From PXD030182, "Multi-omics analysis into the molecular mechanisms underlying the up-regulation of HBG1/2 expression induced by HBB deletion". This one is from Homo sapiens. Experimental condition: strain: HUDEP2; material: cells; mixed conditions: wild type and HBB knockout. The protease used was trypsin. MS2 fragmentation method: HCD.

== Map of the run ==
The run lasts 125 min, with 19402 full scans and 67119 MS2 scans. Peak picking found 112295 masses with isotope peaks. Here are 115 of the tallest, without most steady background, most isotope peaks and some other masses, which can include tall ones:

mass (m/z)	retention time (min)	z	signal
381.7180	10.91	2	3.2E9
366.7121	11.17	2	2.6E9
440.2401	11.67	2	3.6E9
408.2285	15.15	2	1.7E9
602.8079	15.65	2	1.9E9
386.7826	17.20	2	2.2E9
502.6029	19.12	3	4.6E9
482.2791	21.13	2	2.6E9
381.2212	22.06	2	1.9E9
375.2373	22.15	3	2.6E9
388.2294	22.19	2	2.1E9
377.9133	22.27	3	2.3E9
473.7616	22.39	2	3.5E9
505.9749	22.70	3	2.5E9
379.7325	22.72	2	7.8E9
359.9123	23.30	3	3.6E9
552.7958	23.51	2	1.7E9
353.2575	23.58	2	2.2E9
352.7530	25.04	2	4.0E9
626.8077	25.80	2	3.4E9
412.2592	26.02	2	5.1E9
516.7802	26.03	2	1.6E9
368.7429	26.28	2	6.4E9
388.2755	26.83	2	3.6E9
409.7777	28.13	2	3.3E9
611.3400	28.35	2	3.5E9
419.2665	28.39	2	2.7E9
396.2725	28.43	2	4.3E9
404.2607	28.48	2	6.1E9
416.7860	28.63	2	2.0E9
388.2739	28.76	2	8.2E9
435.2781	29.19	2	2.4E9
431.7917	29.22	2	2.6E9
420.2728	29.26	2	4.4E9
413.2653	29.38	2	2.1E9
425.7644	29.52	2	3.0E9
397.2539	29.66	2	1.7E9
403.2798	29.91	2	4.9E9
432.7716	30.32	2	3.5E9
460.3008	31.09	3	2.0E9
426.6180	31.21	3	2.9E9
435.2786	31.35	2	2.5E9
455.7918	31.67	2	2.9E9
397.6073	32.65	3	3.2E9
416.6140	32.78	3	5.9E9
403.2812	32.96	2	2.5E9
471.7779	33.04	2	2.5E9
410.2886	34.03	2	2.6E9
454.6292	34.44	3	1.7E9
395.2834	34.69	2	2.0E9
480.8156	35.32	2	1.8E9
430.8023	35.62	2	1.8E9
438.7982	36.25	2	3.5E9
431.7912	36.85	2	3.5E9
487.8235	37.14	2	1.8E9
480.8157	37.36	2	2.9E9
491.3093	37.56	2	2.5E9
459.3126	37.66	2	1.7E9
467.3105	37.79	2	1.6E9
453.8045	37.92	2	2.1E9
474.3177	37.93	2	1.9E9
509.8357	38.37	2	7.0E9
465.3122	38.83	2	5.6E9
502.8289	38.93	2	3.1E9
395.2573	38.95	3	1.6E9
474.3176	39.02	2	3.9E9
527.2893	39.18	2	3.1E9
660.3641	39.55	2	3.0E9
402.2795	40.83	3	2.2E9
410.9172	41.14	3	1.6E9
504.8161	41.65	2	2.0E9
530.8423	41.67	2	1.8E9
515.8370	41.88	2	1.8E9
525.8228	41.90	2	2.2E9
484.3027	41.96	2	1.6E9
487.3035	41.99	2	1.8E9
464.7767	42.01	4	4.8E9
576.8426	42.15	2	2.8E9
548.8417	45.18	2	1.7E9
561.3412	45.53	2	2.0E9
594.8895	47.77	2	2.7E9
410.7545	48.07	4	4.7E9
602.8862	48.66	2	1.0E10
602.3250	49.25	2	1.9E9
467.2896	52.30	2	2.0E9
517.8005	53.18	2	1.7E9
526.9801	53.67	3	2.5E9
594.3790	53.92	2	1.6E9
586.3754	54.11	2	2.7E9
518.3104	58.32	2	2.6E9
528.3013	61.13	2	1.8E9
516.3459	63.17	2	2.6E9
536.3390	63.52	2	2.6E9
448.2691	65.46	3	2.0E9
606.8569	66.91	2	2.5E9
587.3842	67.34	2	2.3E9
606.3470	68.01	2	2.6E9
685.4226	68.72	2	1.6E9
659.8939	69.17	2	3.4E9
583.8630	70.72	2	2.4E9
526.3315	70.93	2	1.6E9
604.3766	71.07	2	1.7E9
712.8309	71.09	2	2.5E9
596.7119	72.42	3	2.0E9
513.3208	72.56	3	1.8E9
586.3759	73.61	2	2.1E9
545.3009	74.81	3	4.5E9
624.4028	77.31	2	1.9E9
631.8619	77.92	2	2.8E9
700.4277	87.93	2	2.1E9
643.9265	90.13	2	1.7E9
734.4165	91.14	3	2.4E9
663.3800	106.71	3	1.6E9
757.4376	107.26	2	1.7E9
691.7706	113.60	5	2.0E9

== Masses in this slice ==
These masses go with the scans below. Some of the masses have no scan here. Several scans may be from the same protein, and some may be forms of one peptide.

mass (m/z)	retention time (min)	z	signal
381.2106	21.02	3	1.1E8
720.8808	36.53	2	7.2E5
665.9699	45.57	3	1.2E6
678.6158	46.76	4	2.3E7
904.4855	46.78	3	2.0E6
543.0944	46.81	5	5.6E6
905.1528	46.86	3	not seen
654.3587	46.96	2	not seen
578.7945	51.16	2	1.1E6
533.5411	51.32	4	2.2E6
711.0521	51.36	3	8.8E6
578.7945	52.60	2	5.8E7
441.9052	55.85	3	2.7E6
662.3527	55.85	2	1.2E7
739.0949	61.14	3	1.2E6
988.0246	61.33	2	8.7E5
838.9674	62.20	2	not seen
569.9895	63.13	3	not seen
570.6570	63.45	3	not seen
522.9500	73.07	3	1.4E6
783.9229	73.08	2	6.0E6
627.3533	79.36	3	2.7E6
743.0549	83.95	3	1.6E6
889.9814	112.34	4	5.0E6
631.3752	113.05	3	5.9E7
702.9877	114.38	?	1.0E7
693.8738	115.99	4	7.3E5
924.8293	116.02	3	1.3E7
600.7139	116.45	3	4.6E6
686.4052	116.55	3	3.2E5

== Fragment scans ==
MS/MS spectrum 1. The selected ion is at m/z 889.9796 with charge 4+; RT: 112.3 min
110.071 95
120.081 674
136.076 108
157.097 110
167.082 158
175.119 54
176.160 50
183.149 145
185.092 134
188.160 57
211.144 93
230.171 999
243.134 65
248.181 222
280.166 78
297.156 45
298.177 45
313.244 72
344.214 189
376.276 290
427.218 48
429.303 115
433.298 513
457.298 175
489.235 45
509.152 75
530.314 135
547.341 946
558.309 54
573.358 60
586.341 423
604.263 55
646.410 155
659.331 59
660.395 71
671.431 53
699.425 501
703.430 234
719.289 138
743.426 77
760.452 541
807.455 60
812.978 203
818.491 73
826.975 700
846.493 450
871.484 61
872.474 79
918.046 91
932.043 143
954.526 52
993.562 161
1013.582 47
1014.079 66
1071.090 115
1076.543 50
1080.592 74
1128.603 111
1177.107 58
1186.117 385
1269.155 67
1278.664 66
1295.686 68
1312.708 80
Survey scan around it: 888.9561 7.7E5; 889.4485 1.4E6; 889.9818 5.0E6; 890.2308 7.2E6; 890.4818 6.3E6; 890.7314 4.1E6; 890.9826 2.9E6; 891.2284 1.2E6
Ion assignments:
y1: 376.28
y2: 433.30
y3: 547.34
y4: 646.41
y5: 703.43
y6: 760.45
b1: 344.21
b2: 457.30
b3: 586.34
b4: 699.43
b5: 846.49
b6: 993.56
b7: 1080.59
b10: 1295.69
b11++: 826.98
b13++: 932.04
b14++: 1013.58
b15++: 1071.09
b16++: 1128.60
b17++: 1186.12
y3-NH3: 530.31
y6-NH3: 743.43
y7-H2O: 871.48
y7-NH3: 872.47
b10-NH3: 1278.66
b17-H2O++: 1177.11
b19-H2O++: 1269.16
a2: 429.30
a4: 671.43
GV internal: 157.10
PS-H2O internal: 167.08
PI-CO internal: 183.15
PS internal: 185.09
PI internal: 211.14
IE internal: 243.13
PSL-H2O internal: 280.17
PSL internal: 298.18
PSLE internal: 427.22
PIYD internal: 489.24
YDDD internal: 509.15
GSAK(+229.16) internal: 573.36
PIYDD internal: 604.26
PIYDDD internal: 719.29
imm. F: 120.08
imm. Y: 136.08
tag ion: 230.17
b14++ isotope: 1014.08
Top hit: (+229.16)-NIELFFSGSAK(+229.16)PIYDDDPSLEGGVNGK(+229.16) (0.99)

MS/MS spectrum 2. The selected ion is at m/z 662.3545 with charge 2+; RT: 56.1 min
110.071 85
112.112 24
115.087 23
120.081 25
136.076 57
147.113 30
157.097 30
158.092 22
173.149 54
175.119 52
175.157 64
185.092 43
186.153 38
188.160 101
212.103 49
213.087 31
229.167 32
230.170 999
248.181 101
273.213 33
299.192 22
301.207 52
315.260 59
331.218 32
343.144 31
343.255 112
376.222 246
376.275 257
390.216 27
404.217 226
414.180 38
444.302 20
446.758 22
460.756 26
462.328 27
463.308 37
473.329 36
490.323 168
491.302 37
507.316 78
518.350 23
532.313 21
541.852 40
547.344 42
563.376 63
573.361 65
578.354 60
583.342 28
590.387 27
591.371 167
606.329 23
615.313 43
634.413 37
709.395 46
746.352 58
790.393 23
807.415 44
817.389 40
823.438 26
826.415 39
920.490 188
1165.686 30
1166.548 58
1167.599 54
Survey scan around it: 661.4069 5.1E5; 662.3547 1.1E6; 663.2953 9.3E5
Ion assignments:
y1: 376.28
y2: 507.32
y3: 578.35
y4: 709.40
y5: 823.44
y6: 920.49
b1: 404.22
b3: 615.31
b4: 746.35
b5: 817.39
a1: 376.22
PNM internal: 343.14
PNMA internal: 414.18
tag ion: 230.17
Top hit: [+229.1629]-C[+71.0371]PNMAMK[+229.1629] (0.90)

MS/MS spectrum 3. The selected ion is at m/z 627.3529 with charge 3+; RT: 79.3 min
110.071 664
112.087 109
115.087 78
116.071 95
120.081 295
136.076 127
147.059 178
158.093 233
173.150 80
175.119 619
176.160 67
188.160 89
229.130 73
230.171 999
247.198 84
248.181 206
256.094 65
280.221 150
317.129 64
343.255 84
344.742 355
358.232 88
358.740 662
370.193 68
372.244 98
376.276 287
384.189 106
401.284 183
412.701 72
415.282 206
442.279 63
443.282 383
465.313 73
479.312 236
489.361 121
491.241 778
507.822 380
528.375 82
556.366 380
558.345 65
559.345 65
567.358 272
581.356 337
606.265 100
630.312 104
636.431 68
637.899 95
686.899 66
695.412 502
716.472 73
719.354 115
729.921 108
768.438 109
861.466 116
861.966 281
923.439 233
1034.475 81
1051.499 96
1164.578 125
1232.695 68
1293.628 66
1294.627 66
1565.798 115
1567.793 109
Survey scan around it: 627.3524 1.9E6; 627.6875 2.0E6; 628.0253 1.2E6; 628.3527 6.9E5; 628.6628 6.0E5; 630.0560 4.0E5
Ion assignments:
y1: 175.12
y4: 491.24
y5: 606.27
y6: 719.35
y8: 923.44
y9: 1051.50
y10: 1164.58
y11: 1293.63
b2: 716.47
b2++: 358.74
b3++: 415.28
b4++: 479.31
b5++: 507.82
b6++: 581.36
b7++: 637.90
b8++: 695.41
y1-NH3: 158.09
y2-NH3: 229.13
y9-NH3: 1034.48
b8-NH3++: 686.90
C[+71.0371]AA internal: 317.13
imm. R-NH3: 112.09
imm. F: 120.08
tag ion: 230.17
y11 isotope: 1294.63
Top hit: [+229.1629]-K[+229.1629]EIQGFLDC[+71.0371]AAR (0.90)

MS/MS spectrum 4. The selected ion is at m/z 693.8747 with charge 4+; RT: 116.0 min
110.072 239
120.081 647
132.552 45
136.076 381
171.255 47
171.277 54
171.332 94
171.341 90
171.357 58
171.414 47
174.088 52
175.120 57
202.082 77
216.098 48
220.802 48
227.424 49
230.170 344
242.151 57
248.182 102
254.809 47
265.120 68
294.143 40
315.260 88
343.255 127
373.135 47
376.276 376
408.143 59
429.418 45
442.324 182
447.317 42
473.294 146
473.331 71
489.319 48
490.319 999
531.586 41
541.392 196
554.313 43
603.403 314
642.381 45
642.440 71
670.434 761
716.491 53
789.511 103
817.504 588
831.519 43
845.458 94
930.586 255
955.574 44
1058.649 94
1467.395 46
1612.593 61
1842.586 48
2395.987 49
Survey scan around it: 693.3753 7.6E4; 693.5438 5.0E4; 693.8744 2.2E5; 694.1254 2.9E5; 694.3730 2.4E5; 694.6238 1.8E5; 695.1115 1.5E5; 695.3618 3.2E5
Ion assignments:
y1: 376.28
y2: 490.32
y3: 603.40
y4: 716.49
y5: 831.52
b1: 343.26
b2: 442.32
b3: 541.39
b4: 670.43
b5: 817.50
b6: 930.59
b7: 1058.65
y2-NH3: 473.29
a1: 315.26
a4: 642.44
a5: 789.51
SN-CO internal: 174.09
SN internal: 202.08
QS internal: 216.10
LQ internal: 242.15
TY internal: 265.12
YED internal: 408.14
imm. F: 120.08
imm. Y: 136.08
tag ion: 230.17
Top hit: (+229.16)-IVVEFLQSNSDSTYEDLINK(+229.16) (0.99)

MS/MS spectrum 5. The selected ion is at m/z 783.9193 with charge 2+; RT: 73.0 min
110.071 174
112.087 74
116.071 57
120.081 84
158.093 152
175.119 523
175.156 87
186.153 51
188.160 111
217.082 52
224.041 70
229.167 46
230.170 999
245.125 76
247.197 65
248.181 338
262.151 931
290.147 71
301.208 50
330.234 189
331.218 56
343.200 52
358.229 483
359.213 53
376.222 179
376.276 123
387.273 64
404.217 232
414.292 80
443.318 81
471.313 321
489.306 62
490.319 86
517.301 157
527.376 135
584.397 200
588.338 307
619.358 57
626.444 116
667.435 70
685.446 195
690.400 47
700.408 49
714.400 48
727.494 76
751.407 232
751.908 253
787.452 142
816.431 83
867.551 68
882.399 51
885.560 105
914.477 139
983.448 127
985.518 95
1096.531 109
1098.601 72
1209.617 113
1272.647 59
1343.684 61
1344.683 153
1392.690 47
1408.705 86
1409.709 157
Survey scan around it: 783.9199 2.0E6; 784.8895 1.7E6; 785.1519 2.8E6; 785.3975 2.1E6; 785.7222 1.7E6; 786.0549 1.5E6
Ion assignments:
y1: 175.12
y2: 262.15
y8: 882.40
y9: 983.45
y10: 1096.53
y11: 1209.62
b1: 358.23
b2: 471.31
b3: 584.40
b4: 685.45
b6: 885.56
y1-NH3: 158.09
y2-NH3: 245.13
b4-H2O: 667.44
b6-H2O: 867.55
a1: 330.23
a2: 443.32
imm. R-NH3: 112.09
tag ion: 230.17
Top hit: (+229.16)-QLITVTMSSDSR (0.99)

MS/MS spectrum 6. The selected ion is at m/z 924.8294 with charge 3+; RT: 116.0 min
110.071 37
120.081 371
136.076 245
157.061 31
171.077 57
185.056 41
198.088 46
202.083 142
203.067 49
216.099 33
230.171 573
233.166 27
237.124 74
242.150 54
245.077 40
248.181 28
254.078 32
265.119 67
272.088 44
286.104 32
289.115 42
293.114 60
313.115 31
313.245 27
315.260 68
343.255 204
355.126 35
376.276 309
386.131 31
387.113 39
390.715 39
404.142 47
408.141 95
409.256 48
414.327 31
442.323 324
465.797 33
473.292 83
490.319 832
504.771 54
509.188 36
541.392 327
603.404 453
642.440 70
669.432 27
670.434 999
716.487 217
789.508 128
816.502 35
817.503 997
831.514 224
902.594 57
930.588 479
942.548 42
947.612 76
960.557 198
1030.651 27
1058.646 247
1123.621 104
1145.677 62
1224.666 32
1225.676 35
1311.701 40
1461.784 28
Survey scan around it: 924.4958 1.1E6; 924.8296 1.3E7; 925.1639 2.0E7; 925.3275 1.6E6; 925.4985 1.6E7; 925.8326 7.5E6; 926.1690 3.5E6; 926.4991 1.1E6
Same neutral mass as scan 4, at another charge and at about the same time. Shared peaks include that scan's b5, b6, b7, y1, y2, y3, y4 and y5.
Ion assignments:
y1: 376.28
y2: 490.32
y3: 603.40
y4: 716.49
y5: 831.51
y6: 960.56
y7: 1123.62
y8: 1224.67
y9: 1311.70
b1: 343.26
b2: 442.32
b3: 541.39
b4: 670.43
b5: 817.50
b6: 930.59
b7: 1058.65
b8: 1145.68
b11: 1461.78
y2-NH3: 473.29
y6-H2O: 942.55
a1: 315.26
a2: 414.33
a4: 642.44
a5: 789.51
a6: 902.59
a7: 1030.65
SD-H2O internal: 185.06
QS-H2O internal: 198.09
SN internal: 202.08
SD internal: 203.07
QS internal: 216.10
TY-CO internal: 237.12
LQ internal: 242.15
ED internal: 245.08
TY internal: 265.12
SNS internal: 289.12
YE internal: 293.11
SNSD internal: 404.14
YED internal: 408.14
TYED internal: 509.19
imm. F: 120.08
imm. Y: 136.08
tag ion: 230.17
y8 isotope: 1225.68
Top hit: (+229.16)-IVVEFLQSNSDSTYEDLINK(+229.16) (0.99)

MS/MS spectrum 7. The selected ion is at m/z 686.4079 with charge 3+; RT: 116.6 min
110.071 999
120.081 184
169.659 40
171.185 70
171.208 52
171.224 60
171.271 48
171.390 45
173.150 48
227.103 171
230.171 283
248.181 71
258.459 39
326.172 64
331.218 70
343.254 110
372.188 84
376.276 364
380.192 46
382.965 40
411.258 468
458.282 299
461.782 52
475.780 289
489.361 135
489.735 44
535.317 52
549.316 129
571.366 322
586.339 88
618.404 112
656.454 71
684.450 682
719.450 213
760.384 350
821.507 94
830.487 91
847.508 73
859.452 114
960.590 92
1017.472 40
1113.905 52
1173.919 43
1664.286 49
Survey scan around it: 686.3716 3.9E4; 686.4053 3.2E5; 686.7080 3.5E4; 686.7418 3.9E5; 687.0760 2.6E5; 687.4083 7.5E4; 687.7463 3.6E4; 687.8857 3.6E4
Ion assignments:
y1: 376.28
y2: 489.36
y3: 618.40
y4: 719.45
y5: 847.51
y6: 960.59
b1: 343.25
b2: 458.28
b3: 571.37
b4: 684.45
b5: 821.51
b5++: 411.26
b6++: 475.78
b7++: 549.32
y5-NH3: 830.49
a4: 656.45
LHE internal: 380.19
imm. H: 110.07
imm. F: 120.08
tag ion: 230.17
Top hit: (+229.16)-LN(+0.98)LLHEFLQTEIK(+229.16) (0.99)

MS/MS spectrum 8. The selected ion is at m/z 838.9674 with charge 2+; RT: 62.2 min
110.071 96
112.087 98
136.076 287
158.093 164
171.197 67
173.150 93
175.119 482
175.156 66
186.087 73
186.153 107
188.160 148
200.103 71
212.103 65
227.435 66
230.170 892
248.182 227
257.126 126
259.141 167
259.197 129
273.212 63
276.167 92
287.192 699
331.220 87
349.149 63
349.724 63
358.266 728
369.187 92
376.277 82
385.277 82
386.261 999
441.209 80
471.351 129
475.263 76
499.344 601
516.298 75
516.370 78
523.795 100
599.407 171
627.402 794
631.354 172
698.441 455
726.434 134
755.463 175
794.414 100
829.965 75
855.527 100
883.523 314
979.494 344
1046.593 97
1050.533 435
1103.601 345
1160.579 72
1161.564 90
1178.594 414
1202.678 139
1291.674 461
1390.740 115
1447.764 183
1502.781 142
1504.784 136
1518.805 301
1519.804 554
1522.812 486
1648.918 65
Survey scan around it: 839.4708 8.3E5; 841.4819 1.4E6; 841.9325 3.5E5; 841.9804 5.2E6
Ion assignments:
y1: 175.12
y2: 276.17
y4: 475.26
y6: 631.35
y7: 794.41
y9: 979.49
y10: 1050.53
y11: 1178.59
y12: 1291.67
y13: 1390.74
b1: 287.19
b2: 386.26
b3: 499.34
b4: 627.40
b5: 698.44
b6: 755.46
b7: 883.52
b8: 1046.59
b9: 1103.60
b10: 1202.68
y1-NH3: 158.09
y2-NH3: 259.14
y11-H2O: 1160.58
y11-NH3: 1161.56
a1: 259.20
a2: 358.27
a3: 471.35
a4: 599.41
a7: 855.53
p-H2O++: 829.97
GQ internal: 186.09
QA internal: 200.10
QAG internal: 257.13
GQY internal: 349.15
imm. R-NH3: 112.09
imm. Y: 136.08
tag ion: 230.17
Top hit: (+229.16)-GVLQAGQYGVAQTR (0.99)

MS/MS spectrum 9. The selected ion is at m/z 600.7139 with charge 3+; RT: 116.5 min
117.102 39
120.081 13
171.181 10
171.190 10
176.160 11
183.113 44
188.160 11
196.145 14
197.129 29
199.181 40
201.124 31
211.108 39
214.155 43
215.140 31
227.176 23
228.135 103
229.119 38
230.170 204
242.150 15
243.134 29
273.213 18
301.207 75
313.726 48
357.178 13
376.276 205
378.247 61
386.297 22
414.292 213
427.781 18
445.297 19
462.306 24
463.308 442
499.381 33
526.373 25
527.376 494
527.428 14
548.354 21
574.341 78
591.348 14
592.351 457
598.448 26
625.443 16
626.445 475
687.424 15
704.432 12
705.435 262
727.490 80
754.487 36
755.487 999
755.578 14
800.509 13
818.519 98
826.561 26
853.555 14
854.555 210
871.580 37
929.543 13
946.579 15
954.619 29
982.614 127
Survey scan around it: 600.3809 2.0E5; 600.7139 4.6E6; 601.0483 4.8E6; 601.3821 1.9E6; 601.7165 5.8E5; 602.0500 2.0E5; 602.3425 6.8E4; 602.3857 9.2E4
Ion assignments:
y1: 376.28
y2: 463.31
y3: 592.35
y4: 705.44
y5: 818.52
y6: 946.58
b1: 301.21
b2: 414.29
b3: 527.38
b4: 626.45
b5: 755.49
b6: 854.56
b7: 982.61
y2-H2O: 445.30
y3-H2O: 574.34
y4-H2O: 687.42
y5-H2O: 800.51
y6-NH3: 929.54
a1: 273.21
a2: 386.30
a3: 499.38
a4: 598.45
a5: 727.49
a6: 826.56
a7: 954.62
LL-CO internal: 199.18
VE-CO internal: 201.12
VE-H2O internal: 211.11
QL-CO internal: 214.16
LE-CO internal: 215.14
LL internal: 227.18
VQ internal: 228.14
VE internal: 229.12
QL internal: 242.15
LE internal: 243.13
EVQ internal: 357.18
tag ion: 230.17
Top hit: (+229.16)-ALLVEVQLLESK(+229.16) (0.99)

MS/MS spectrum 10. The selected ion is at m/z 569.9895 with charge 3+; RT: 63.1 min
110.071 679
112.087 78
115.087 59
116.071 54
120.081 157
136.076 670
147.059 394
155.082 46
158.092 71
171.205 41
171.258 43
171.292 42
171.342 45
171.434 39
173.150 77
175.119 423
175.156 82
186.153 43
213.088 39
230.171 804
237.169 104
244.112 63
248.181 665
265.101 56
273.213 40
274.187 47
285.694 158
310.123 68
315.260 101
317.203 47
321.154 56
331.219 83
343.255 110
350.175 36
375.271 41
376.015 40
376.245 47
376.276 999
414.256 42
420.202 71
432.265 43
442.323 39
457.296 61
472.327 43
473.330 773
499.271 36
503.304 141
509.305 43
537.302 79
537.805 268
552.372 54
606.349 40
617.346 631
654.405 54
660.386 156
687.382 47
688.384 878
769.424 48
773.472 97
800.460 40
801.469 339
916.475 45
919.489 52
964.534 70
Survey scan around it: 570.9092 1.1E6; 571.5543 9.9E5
Ion assignments:
y1: 376.28
y2: 473.33
y2++: 237.17
y3++: 285.69
b1: 331.22
b2: 432.27
b3: 503.30
b4: 617.35
b5: 688.38
b6: 801.47
b7: 964.53
y3-H2O: 552.37
b2-H2O: 414.26
a5: 660.39
a6: 773.47
imm. Y: 136.08
tag ion: 230.17
Top hit: [+229.1629]-TTANAIYC[+71.0371]PPK[+229.1629] (0.90)

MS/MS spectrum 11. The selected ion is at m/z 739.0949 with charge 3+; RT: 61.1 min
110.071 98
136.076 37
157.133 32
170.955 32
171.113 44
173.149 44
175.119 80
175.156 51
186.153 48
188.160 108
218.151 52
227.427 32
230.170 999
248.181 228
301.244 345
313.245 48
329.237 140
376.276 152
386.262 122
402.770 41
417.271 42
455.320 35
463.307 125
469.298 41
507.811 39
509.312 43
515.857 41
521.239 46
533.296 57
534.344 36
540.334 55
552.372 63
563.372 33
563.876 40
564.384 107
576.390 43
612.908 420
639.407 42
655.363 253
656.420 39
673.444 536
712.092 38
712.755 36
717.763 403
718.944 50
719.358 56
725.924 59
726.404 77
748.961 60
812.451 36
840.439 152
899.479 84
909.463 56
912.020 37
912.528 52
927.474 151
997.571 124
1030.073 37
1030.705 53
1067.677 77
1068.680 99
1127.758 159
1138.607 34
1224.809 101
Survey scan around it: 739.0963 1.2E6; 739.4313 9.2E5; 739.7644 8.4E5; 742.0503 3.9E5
Ion assignments:
y1: 376.28
y2: 463.31
y3: 576.39
y4: 673.44
y5: 1030.71
y5++: 515.86
y6: 1127.76
y6++: 564.38
y7: 1224.81
y7++: 612.91
y8++: 656.42
y10++: 748.96
b1: 329.24
b2: 386.26
b3: 533.30
b5: 719.36
b3-CH4SO: 469.30
b4-CH4SO: 540.33
b5-CH4SO: 655.36
b7-CH4SO: 840.44
b8-CH4SO: 927.47
a1: 301.24
p-CH4SO+++: 717.76
PPK(+229.16) internal: 552.37
SPPK(+229.16) internal: 639.41
tag ion: 230.17
Top hit: (+229.16)-VGM(+15.99)ADANSPPK(+229.16)PLSK(+229.16) (0.99)

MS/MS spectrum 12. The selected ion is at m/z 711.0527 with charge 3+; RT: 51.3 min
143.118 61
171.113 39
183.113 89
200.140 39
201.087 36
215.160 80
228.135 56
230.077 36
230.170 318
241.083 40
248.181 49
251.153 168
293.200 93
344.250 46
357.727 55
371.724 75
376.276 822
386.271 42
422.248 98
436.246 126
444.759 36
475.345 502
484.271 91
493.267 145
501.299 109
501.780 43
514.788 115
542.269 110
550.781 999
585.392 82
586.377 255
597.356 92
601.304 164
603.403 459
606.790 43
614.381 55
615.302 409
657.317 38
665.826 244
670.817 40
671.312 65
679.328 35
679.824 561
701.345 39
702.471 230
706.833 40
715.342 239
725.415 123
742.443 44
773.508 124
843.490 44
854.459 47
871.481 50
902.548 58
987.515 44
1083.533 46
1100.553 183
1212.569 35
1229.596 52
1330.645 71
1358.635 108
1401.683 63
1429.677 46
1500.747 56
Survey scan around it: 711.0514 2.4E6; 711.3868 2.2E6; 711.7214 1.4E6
Ion assignments:
y1: 376.28
y2: 475.35
y3: 603.40
y4: 702.47
y5: 773.51
y6: 902.55
b1: 386.27
b2: 501.30
b2++: 251.15
b3: 614.38
b4: 742.44
b4++: 371.72
b5: 871.48
b5++: 436.25
b6++: 493.27
b7: 1100.55
b7++: 550.78
b8: 1229.60
b8++: 615.30
b9: 1358.64
b9++: 679.82
b10: 1429.68
b10++: 715.34
y3-H2O: 585.39
y11-NH3: 1500.75
b2-NH3: 484.27
b3-NH3: 597.36
b4-NH3: 725.42
b5-NH3: 854.46
b7-NH3: 1083.53
b7-NH3++: 542.27
b8-NH3: 1212.57
b8-NH3++: 606.79
b9-H2O++: 670.82
b9-NH3++: 671.31
b10-NH3++: 706.83
a5: 843.49
a9: 1330.65
a10: 1401.68
AV-CO internal: 143.12
AV internal: 171.11
VQ-CO internal: 200.14
EA internal: 201.09
VQ internal: 228.14
ND internal: 230.08
tag ion: 230.17
Top hit: (+229.16)-RDIQENDEEAVQVK(+229.16) (0.99)

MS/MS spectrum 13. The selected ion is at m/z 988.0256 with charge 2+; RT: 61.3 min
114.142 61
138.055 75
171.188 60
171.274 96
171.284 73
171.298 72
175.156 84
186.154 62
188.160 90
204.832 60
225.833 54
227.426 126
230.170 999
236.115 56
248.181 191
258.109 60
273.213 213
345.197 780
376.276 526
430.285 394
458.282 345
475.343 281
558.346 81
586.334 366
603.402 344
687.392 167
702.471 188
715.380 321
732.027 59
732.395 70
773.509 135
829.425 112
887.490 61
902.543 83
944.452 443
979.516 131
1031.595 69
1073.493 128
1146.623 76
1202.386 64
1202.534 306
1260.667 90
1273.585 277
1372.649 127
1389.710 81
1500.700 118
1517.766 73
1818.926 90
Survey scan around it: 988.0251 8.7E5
Relative to scan 12, this peptide measures about 156.10 Da lighter. Shared peaks include scan 12's y1, y2, y3, y4, y5 and y6. Shifted by that mass: scan 12's b2 to 345.20 (b1 here), b3 to 458.28 (b2 here), b4 to 586.33 (b3 here), b5 to 715.38 (b4 here), b7 to 944.45 (b6 here).
Ion assignments:
y1: 376.28
y2: 475.34
y3: 603.40
y4: 702.47
y5: 773.51
y6: 902.54
y7: 1031.60
y8: 1146.62
y9: 1260.67
y10: 1389.71
y11: 1517.77
b1: 345.20
b2: 458.28
b3: 586.33
b4: 715.38
b5: 829.43
b6: 944.45
b7: 1073.49
b8: 1202.53
b9: 1273.59
b10: 1372.65
b11: 1500.70
a2: 430.29
a3: 558.35
a4: 687.39
p-NH3++: 979.52
QE internal: 258.11
tag ion: 230.17
Top hit: (+229.16)-DIQENDEEAVQVK(+229.16) (0.99)

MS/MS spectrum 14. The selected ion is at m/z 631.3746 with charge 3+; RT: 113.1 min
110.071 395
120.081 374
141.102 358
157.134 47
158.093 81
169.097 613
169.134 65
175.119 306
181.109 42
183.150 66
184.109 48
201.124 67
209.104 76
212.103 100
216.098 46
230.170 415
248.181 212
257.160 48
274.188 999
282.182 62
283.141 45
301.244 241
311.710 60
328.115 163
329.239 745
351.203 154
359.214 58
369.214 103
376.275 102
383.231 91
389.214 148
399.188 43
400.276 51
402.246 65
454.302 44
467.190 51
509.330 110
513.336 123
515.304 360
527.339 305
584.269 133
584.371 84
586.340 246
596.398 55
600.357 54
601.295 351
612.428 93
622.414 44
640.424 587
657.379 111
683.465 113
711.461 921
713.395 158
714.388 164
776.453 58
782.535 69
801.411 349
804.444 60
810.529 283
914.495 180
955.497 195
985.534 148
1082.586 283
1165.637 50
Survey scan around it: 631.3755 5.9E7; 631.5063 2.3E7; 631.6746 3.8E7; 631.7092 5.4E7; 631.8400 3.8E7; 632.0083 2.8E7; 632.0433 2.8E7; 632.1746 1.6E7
Ion assignments:
y1: 175.12
y2: 274.19
y3: 389.21
y5: 601.30
y7: 801.41
y8: 914.50
y9: 985.53
y10: 1082.59
b1: 329.24
b3: 527.34
b4: 640.42
b5: 711.46
b6: 810.53
y1-NH3: 158.09
y2-NH3: 257.16
y5-NH3: 584.27
b3-H2O: 509.33
b4-H2O: 622.41
a1: 301.24
a4: 612.43
a5: 683.47
a6: 782.54
PA-CO internal: 141.10
PA internal: 169.10
IS internal: 201.12
PAI internal: 282.18
PDD internal: 328.12
PAIS internal: 369.21
PTLA internal: 383.23
tag ion: 230.17
Top hit: (+229.16)-VPTLAVPAISLPDDVR (0.99)

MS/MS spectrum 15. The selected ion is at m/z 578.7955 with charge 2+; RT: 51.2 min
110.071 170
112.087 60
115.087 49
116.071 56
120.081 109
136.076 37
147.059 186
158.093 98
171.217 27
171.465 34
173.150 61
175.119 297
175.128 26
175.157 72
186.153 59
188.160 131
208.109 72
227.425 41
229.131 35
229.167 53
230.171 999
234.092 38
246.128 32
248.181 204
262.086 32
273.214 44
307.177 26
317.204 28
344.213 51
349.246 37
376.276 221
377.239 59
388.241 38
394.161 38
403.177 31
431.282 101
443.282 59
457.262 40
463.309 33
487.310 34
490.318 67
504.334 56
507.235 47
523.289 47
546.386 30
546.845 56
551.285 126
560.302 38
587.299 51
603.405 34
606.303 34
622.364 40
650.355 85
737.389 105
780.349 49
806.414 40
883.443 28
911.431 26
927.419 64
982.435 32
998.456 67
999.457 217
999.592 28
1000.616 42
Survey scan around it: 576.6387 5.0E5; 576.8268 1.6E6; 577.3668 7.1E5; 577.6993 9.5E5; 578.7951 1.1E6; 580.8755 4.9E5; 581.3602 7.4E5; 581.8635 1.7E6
Ion assignments:
y1: 175.12
y4: 507.24
y5: 606.30
y6: 780.35
b1: 377.24
b2: 551.29
b3: 650.36
b4: 737.39
b5: 911.43
y1-NH3: 158.09
y2-NH3: 229.13
y3-NH3: 403.18
a1: 349.25
a2: 523.29
a3: 622.36
imm. R-NH3: 112.09
imm. F: 120.08
tag ion: 230.17
Top hit: [+229.1629]-FC[+71.0371]VSC[+71.0371]AR (0.90)

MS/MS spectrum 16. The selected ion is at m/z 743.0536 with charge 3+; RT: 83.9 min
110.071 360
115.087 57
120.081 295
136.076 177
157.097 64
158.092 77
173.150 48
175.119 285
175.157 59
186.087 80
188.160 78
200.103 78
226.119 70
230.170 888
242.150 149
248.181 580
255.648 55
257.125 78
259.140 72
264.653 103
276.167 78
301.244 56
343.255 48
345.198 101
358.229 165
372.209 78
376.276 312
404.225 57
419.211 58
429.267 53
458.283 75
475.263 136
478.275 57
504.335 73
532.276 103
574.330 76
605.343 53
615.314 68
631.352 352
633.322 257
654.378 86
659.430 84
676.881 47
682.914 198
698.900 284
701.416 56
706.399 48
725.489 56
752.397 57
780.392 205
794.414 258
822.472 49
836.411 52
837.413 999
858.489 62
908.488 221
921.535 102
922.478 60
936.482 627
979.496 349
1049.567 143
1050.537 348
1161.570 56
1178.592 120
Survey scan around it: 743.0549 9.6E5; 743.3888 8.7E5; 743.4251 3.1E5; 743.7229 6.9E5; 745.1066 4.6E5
Against scan 8, the neutral mass is about 550.22 Da heavier. Shared peaks include that scan's y1, y2, y4, y6, y7, y9, y10 and y11. Shifted by that mass: that scan's b1 to 837.41 (b5 here), b2 to 936.48 (b6 here), b3 to 1049.57 (b7 here).
Ion assignments:
y1: 175.12
y2: 276.17
y3: 404.23
y4: 475.26
y5: 574.33
y6: 631.35
y7: 794.41
y8: 922.48
y9: 979.50
y10: 1050.54
y11: 1178.59
b1: 358.23
b2: 532.28
b3: 633.32
b4: 780.39
b5: 837.41
b6: 936.48
b7: 1049.57
y1-NH3: 158.09
y2-NH3: 259.14
y11-NH3: 1161.57
b3-H2O: 615.31
a4: 752.40
a6: 908.49
GV internal: 157.10
GQ internal: 186.09
QA internal: 200.10
LQ internal: 242.15
QAG internal: 257.13
imm. F: 120.08
imm. Y: 136.08
tag ion: 230.17
Top hit: [+229.1629]-QC[+71.0371]TFGVLQAGQYGVAQTR (0.90)

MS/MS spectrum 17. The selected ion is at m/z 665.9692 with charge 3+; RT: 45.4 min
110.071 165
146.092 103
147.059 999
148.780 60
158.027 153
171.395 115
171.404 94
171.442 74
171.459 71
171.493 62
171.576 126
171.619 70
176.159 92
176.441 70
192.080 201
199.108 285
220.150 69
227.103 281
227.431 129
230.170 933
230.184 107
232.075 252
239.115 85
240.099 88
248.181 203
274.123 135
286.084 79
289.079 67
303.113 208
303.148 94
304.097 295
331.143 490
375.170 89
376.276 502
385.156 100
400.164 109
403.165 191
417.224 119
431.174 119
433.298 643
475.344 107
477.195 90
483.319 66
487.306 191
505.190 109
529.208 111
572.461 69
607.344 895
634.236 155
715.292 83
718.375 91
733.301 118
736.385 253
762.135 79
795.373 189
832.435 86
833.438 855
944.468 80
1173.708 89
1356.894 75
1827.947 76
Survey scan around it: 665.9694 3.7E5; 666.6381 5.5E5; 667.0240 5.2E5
Ion assignments:
y1: 376.28
y2: 433.30
y3: 607.34
y4: 736.39
y5: 833.44
y5++: 417.22
b2: 232.08
b3: 331.14
b4: 505.19
b5: 634.24
b6: 733.30
y4-H2O: 718.38
y6-NH3: 944.47
b6-H2O: 715.29
a1: 147.06
a3: 303.15
a4: 477.20
PE-CO internal: 199.11
PE internal: 227.10
VC[+71.0371] internal: 274.12
C[+71.0371]E-H2O internal: 286.08
C[+71.0371]Q internal: 303.11
C[+71.0371]E internal: 304.10
VC[+71.0371]E-H2O internal: 385.16
VC[+71.0371]E internal: 403.17
C[+71.0371]QQ internal: 431.17
QPEC[+71.0371] internal: 529.21
tag ion: 230.17
Top hit: C[+71.0371]GVC[+71.0371]EVC[+71.0371]QQPEC[+71.0371]GK[+229.1629] (0.90)

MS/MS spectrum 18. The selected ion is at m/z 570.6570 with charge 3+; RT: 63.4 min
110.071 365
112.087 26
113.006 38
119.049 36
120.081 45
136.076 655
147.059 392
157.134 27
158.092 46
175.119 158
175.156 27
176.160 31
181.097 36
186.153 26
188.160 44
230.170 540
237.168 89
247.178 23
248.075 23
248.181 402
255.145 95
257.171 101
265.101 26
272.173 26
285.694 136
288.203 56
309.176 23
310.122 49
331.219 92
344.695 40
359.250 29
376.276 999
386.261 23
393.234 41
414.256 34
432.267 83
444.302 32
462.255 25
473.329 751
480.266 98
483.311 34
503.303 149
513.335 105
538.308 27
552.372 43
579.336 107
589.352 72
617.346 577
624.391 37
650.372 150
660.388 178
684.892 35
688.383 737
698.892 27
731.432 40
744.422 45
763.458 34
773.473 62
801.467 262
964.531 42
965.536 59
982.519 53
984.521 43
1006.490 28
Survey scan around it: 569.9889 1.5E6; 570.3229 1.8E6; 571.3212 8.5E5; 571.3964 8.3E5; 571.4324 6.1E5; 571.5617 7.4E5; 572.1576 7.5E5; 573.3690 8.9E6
Ion assignments:
y1: 376.28
y2: 473.33
y2++: 237.17
y3++: 285.69
y4: 744.42
b1: 331.22
b2: 432.27
b3: 503.30
b4: 617.35
b5: 688.38
b6: 801.47
b7: 964.53
y1-NH3: 359.25
y3-H2O: 552.37
b2-H2O: 414.26
a4: 589.35
a5: 660.39
a6: 773.47
imm. Y: 136.08
tag ion: 230.17
b7 isotope: 965.54
Top hit: [+229.1629]-TTANAIYC[+71.0371]PPK[+229.1629] isolated at M+2 (0.90)

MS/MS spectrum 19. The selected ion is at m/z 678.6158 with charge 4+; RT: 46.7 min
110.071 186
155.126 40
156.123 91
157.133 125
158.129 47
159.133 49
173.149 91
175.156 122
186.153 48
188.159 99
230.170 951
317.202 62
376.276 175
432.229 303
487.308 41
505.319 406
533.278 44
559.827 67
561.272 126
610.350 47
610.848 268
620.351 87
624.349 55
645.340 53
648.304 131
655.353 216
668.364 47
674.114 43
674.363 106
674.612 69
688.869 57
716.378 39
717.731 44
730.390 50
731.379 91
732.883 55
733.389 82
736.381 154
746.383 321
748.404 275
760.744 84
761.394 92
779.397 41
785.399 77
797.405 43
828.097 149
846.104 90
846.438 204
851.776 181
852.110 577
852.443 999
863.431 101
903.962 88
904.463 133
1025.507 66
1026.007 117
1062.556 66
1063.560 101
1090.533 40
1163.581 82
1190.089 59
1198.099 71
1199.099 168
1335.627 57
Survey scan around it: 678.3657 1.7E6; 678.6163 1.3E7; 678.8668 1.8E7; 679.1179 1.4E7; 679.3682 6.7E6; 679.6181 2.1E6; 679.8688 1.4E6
Ion assignments:
y1: 376.28
y2: 505.32
y3: 620.35
y4: 748.40
y5: 863.43
y6++: 610.85
y7++: 668.36
y8++: 732.88
y9++: 797.41
y12+++: 717.73
y13+++: 760.74
b1: 317.20
b2: 432.23
b3: 561.27
b4: 648.30
b5: 761.39
b6++: 559.83
b7++: 624.35
b8++: 688.87
b9++: 746.38
b11+++: 655.35
b13+++: 736.38
b14+++: 779.40
y2-H2O: 487.31
y4-H2O: 730.39
y4-NH3: 731.38
a3: 533.28
a5: 733.39
p-H2O++++: 674.11
p-NH3++++: 674.36
DK(+229.16)DQ internal: 716.38
tag ion: 230.17
p-NH3++++ isotope: 674.61
Top hit: (+229.16)-SDESIK(+229.16)EEDK(+229.16)DQDEK(+229.16) (0.99)

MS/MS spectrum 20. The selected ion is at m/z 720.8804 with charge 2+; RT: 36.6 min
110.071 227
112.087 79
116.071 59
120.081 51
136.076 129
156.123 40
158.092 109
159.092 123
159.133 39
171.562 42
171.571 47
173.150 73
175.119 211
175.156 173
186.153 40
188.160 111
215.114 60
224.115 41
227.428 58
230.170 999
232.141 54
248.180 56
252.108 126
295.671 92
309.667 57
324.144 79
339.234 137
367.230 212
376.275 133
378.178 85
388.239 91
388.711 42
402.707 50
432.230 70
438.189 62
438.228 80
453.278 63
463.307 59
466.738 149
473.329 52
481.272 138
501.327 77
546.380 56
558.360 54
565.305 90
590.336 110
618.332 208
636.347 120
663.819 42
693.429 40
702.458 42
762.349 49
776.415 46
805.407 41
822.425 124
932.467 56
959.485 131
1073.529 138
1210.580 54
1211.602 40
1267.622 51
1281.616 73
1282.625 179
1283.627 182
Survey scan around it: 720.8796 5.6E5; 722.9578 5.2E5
Ion assignments:
y1: 175.12
y2: 232.14
y5: 565.31
y6: 636.35
y7: 822.43
y8: 959.49
y9: 1073.53
b1: 367.23
b2: 481.27
b3: 618.33
b5++: 438.23
b6: 932.47
b6++: 466.74
y1-NH3: 158.09
y2-NH3: 215.11
y3-NH3: 378.18
y7-NH3: 805.41
a1: 339.23
a2: 453.28
a3: 590.34
NH-CO internal: 224.12
NH internal: 252.11
HW internal: 324.14
NHW internal: 438.19
imm. H: 110.07
imm. R-NH3: 112.09
imm. Y: 136.08
imm. W: 159.09
tag ion: 230.17
Top hit: (+229.16)-HNHWAGLYGR isolated at M+1 (0.99)

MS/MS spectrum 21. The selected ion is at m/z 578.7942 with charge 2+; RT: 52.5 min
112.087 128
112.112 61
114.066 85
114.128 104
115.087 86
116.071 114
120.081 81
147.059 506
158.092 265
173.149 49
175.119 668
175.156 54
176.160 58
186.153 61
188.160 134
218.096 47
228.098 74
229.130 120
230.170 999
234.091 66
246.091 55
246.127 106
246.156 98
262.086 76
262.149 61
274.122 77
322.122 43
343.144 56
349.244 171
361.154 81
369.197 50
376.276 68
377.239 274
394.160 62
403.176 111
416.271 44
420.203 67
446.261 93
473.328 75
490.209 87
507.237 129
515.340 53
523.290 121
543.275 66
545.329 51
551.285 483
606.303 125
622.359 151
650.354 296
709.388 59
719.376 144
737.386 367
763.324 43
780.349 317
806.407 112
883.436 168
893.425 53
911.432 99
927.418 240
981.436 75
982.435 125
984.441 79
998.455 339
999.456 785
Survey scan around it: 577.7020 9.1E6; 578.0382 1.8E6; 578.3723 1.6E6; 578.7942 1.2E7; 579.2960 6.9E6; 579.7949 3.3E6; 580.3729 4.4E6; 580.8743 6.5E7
The same precursor as scan 15. Shared peaks include scan 15's b2, b3, b4, b5, y1, y4, y5 and y6.
Ion assignments:
y1: 175.12
y2: 246.16
y3: 420.20
y4: 507.24
y5: 606.30
y6: 780.35
b1: 377.24
b2: 551.29
b3: 650.35
b4: 737.39
b5: 911.43
y1-NH3: 158.09
y2-NH3: 229.13
y3-NH3: 403.18
y4-NH3: 490.21
y6-NH3: 763.32
b4-H2O: 719.38
b5-H2O: 893.43
a1: 349.24
a2: 523.29
a3: 622.36
a4: 709.39
a5: 883.44
C[+71.0371]A-CO internal: 218.10
SC[+71.0371]-CO internal: 234.09
C[+71.0371]A internal: 246.09
C[+71.0371]V-CO internal: 246.13
SC[+71.0371] internal: 262.09
C[+71.0371]V internal: 274.12
C[+71.0371]VS-H2O internal: 343.14
C[+71.0371]VS internal: 361.15
imm. R-NH3: 112.09
imm. F: 120.08
tag ion: 230.17
Top hit: [+229.1629]-FC[+71.0371]VSC[+71.0371]AR (0.90)

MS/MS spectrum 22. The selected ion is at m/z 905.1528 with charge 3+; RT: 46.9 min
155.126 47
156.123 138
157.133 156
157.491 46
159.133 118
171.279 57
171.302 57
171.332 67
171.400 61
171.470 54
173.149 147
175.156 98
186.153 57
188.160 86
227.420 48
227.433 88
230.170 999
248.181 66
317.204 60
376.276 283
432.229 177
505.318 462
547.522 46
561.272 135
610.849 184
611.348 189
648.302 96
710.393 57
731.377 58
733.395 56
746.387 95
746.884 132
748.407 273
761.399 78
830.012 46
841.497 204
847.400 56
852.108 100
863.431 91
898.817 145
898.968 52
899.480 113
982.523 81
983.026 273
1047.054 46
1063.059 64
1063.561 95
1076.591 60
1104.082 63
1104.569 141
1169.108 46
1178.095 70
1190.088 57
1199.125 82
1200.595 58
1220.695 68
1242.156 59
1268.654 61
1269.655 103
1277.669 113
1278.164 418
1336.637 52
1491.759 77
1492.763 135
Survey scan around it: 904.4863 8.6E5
Ion assignments:
y1: 376.28
y2: 505.32
y4: 748.41
y5: 863.43
y6: 1220.70
y6++: 610.85
b1: 317.20
b2: 432.23
b3: 561.27
b4: 648.30
b5: 761.40
b9: 1491.76
b9++: 746.39
b11++: 982.52
b13++: 1104.08
y4-NH3: 731.38
a5: 733.40
p-NH3+++: 898.82
tag ion: 230.17
y6++ isotope: 611.35
b9++ isotope: 746.88
b11++ isotope: 983.03
b9 isotope: 1492.76
Top hit: (+229.16)-SDESIK(+229.16)EEDK(+229.16)DQDEK(+229.16) isolated at M+2 (0.99)

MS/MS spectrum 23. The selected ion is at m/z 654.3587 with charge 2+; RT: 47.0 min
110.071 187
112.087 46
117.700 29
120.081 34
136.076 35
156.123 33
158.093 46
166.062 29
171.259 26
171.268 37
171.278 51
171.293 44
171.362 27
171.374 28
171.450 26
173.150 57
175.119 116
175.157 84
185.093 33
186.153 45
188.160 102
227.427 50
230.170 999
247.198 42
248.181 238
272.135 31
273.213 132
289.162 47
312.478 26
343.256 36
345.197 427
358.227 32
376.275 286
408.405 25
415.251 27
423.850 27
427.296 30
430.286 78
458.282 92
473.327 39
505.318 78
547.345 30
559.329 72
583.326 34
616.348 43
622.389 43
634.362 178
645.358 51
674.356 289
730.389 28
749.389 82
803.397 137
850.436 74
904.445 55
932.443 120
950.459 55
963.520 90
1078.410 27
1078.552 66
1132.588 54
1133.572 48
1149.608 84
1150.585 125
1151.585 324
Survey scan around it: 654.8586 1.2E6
Ion assignments:
y1: 376.28
y2: 505.32
y3: 634.36
y4: 749.39
y5: 850.44
y6: 963.52
b1: 345.20
b2: 458.28
b3: 559.33
b4: 674.36
b5: 803.40
b6: 932.44
y3-H2O: 616.35
a2: 430.29
a6: 904.45
p-H2O++: 645.36
tag ion: 230.17
Top hit: (+229.16)-DLTDEEK(+229.16) (0.99)

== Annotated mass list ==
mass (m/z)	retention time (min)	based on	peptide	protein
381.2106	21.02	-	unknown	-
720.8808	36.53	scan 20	(+229.16)-HNHWAGLYGR isolated at M+1	DNMT1
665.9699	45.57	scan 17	C[+71.0371]GVC[+71.0371]EVC[+71.0371]QQPEC[+71.0371]GK[+229.1629]	DNMT1
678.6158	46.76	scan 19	(+229.16)-SDESIK(+229.16)EEDK(+229.16)DQDEK(+229.16)	DNMT1
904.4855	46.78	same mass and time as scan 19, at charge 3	(+229.16)-SDESIK(+229.16)EEDK(+229.16)DQDEK(+229.16)	DNMT1
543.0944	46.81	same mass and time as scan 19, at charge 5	(+229.16)-SDESIK(+229.16)EEDK(+229.16)DQDEK(+229.16)	DNMT1
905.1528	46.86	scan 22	(+229.16)-SDESIK(+229.16)EEDK(+229.16)DQDEK(+229.16) isolated at M+2	DNMT1
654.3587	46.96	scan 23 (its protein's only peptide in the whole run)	(+229.16)-DLTDEEK(+229.16)	SMARCE1 (rests on one peptide)
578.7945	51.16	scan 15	[+229.1629]-FC[+71.0371]VSC[+71.0371]AR	DNMT1
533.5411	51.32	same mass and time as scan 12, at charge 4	(+229.16)-RDIQENDEEAVQVK(+229.16)	PSMD11
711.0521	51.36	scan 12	(+229.16)-RDIQENDEEAVQVK(+229.16)	PSMD11
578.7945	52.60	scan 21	[+229.1629]-FC[+71.0371]VSC[+71.0371]AR	DNMT1
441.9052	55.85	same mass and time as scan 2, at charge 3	[+229.1629]-C[+71.0371]PNMAMK[+229.1629]	DNMT1
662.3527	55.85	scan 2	[+229.1629]-C[+71.0371]PNMAMK[+229.1629]	DNMT1
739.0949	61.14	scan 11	(+229.16)-VGM(+15.99)ADANSPPK(+229.16)PLSK(+229.16)	DNMT1
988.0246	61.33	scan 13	(+229.16)-DIQENDEEAVQVK(+229.16)	PSMD11
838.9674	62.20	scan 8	(+229.16)-GVLQAGQYGVAQTR	DNMT1
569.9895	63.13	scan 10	[+229.1629]-TTANAIYC[+71.0371]PPK[+229.1629]	PSMD11
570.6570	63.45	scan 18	[+229.1629]-TTANAIYC[+71.0371]PPK[+229.1629] isolated at M+2	PSMD11
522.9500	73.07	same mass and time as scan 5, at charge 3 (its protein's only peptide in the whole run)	(+229.16)-QLITVTMSSDSR	PDHX (rests on one peptide)
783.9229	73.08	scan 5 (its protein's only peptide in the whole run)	(+229.16)-QLITVTMSSDSR	PDHX (rests on one peptide)
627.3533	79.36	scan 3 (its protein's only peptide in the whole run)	[+229.1629]-K[+229.1629]EIQGFLDC[+71.0371]AAR	CHCHD1 (rests on one peptide)
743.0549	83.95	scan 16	[+229.1629]-QC[+71.0371]TFGVLQAGQYGVAQTR	DNMT1
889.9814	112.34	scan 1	(+229.16)-NIELFFSGSAK(+229.16)PIYDDDPSLEGGVNGK(+229.16)	DNMT1
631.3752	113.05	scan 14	(+229.16)-VPTLAVPAISLPDDVR	DNMT1
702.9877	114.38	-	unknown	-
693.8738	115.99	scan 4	(+229.16)-IVVEFLQSNSDSTYEDLINK(+229.16)	DNMT1
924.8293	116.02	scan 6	(+229.16)-IVVEFLQSNSDSTYEDLINK(+229.16)	DNMT1
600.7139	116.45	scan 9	(+229.16)-ALLVEVQLLESK(+229.16)	PSMD11
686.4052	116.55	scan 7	(+229.16)-LN(+0.98)LLHEFLQTEIK(+229.16)	DNMT1

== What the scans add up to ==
- Scans 1, 2, 4, 6, 7, 8, 11, 14, 15, 16, 17, 19, 20, 21 and 22: 12 peptides of DNA (cytosine-5)-methyltransferase 1 (DNMT1, P26358). These scans cover residues 10-25, 46-58, 120-134, 189-203, 430-456, 511-530, 653-666, 691-697, 892-898, 1293-1310 and 1507-1516 of its 1616 residues.
- Scans 9, 10, 12, 13 and 18: 4 peptides of 26S proteasome non-ATPase regulatory subunit 11 (PSMD11, O00231). These scans cover residues 33-46, 164-175 and 195-205 of its 422 residues.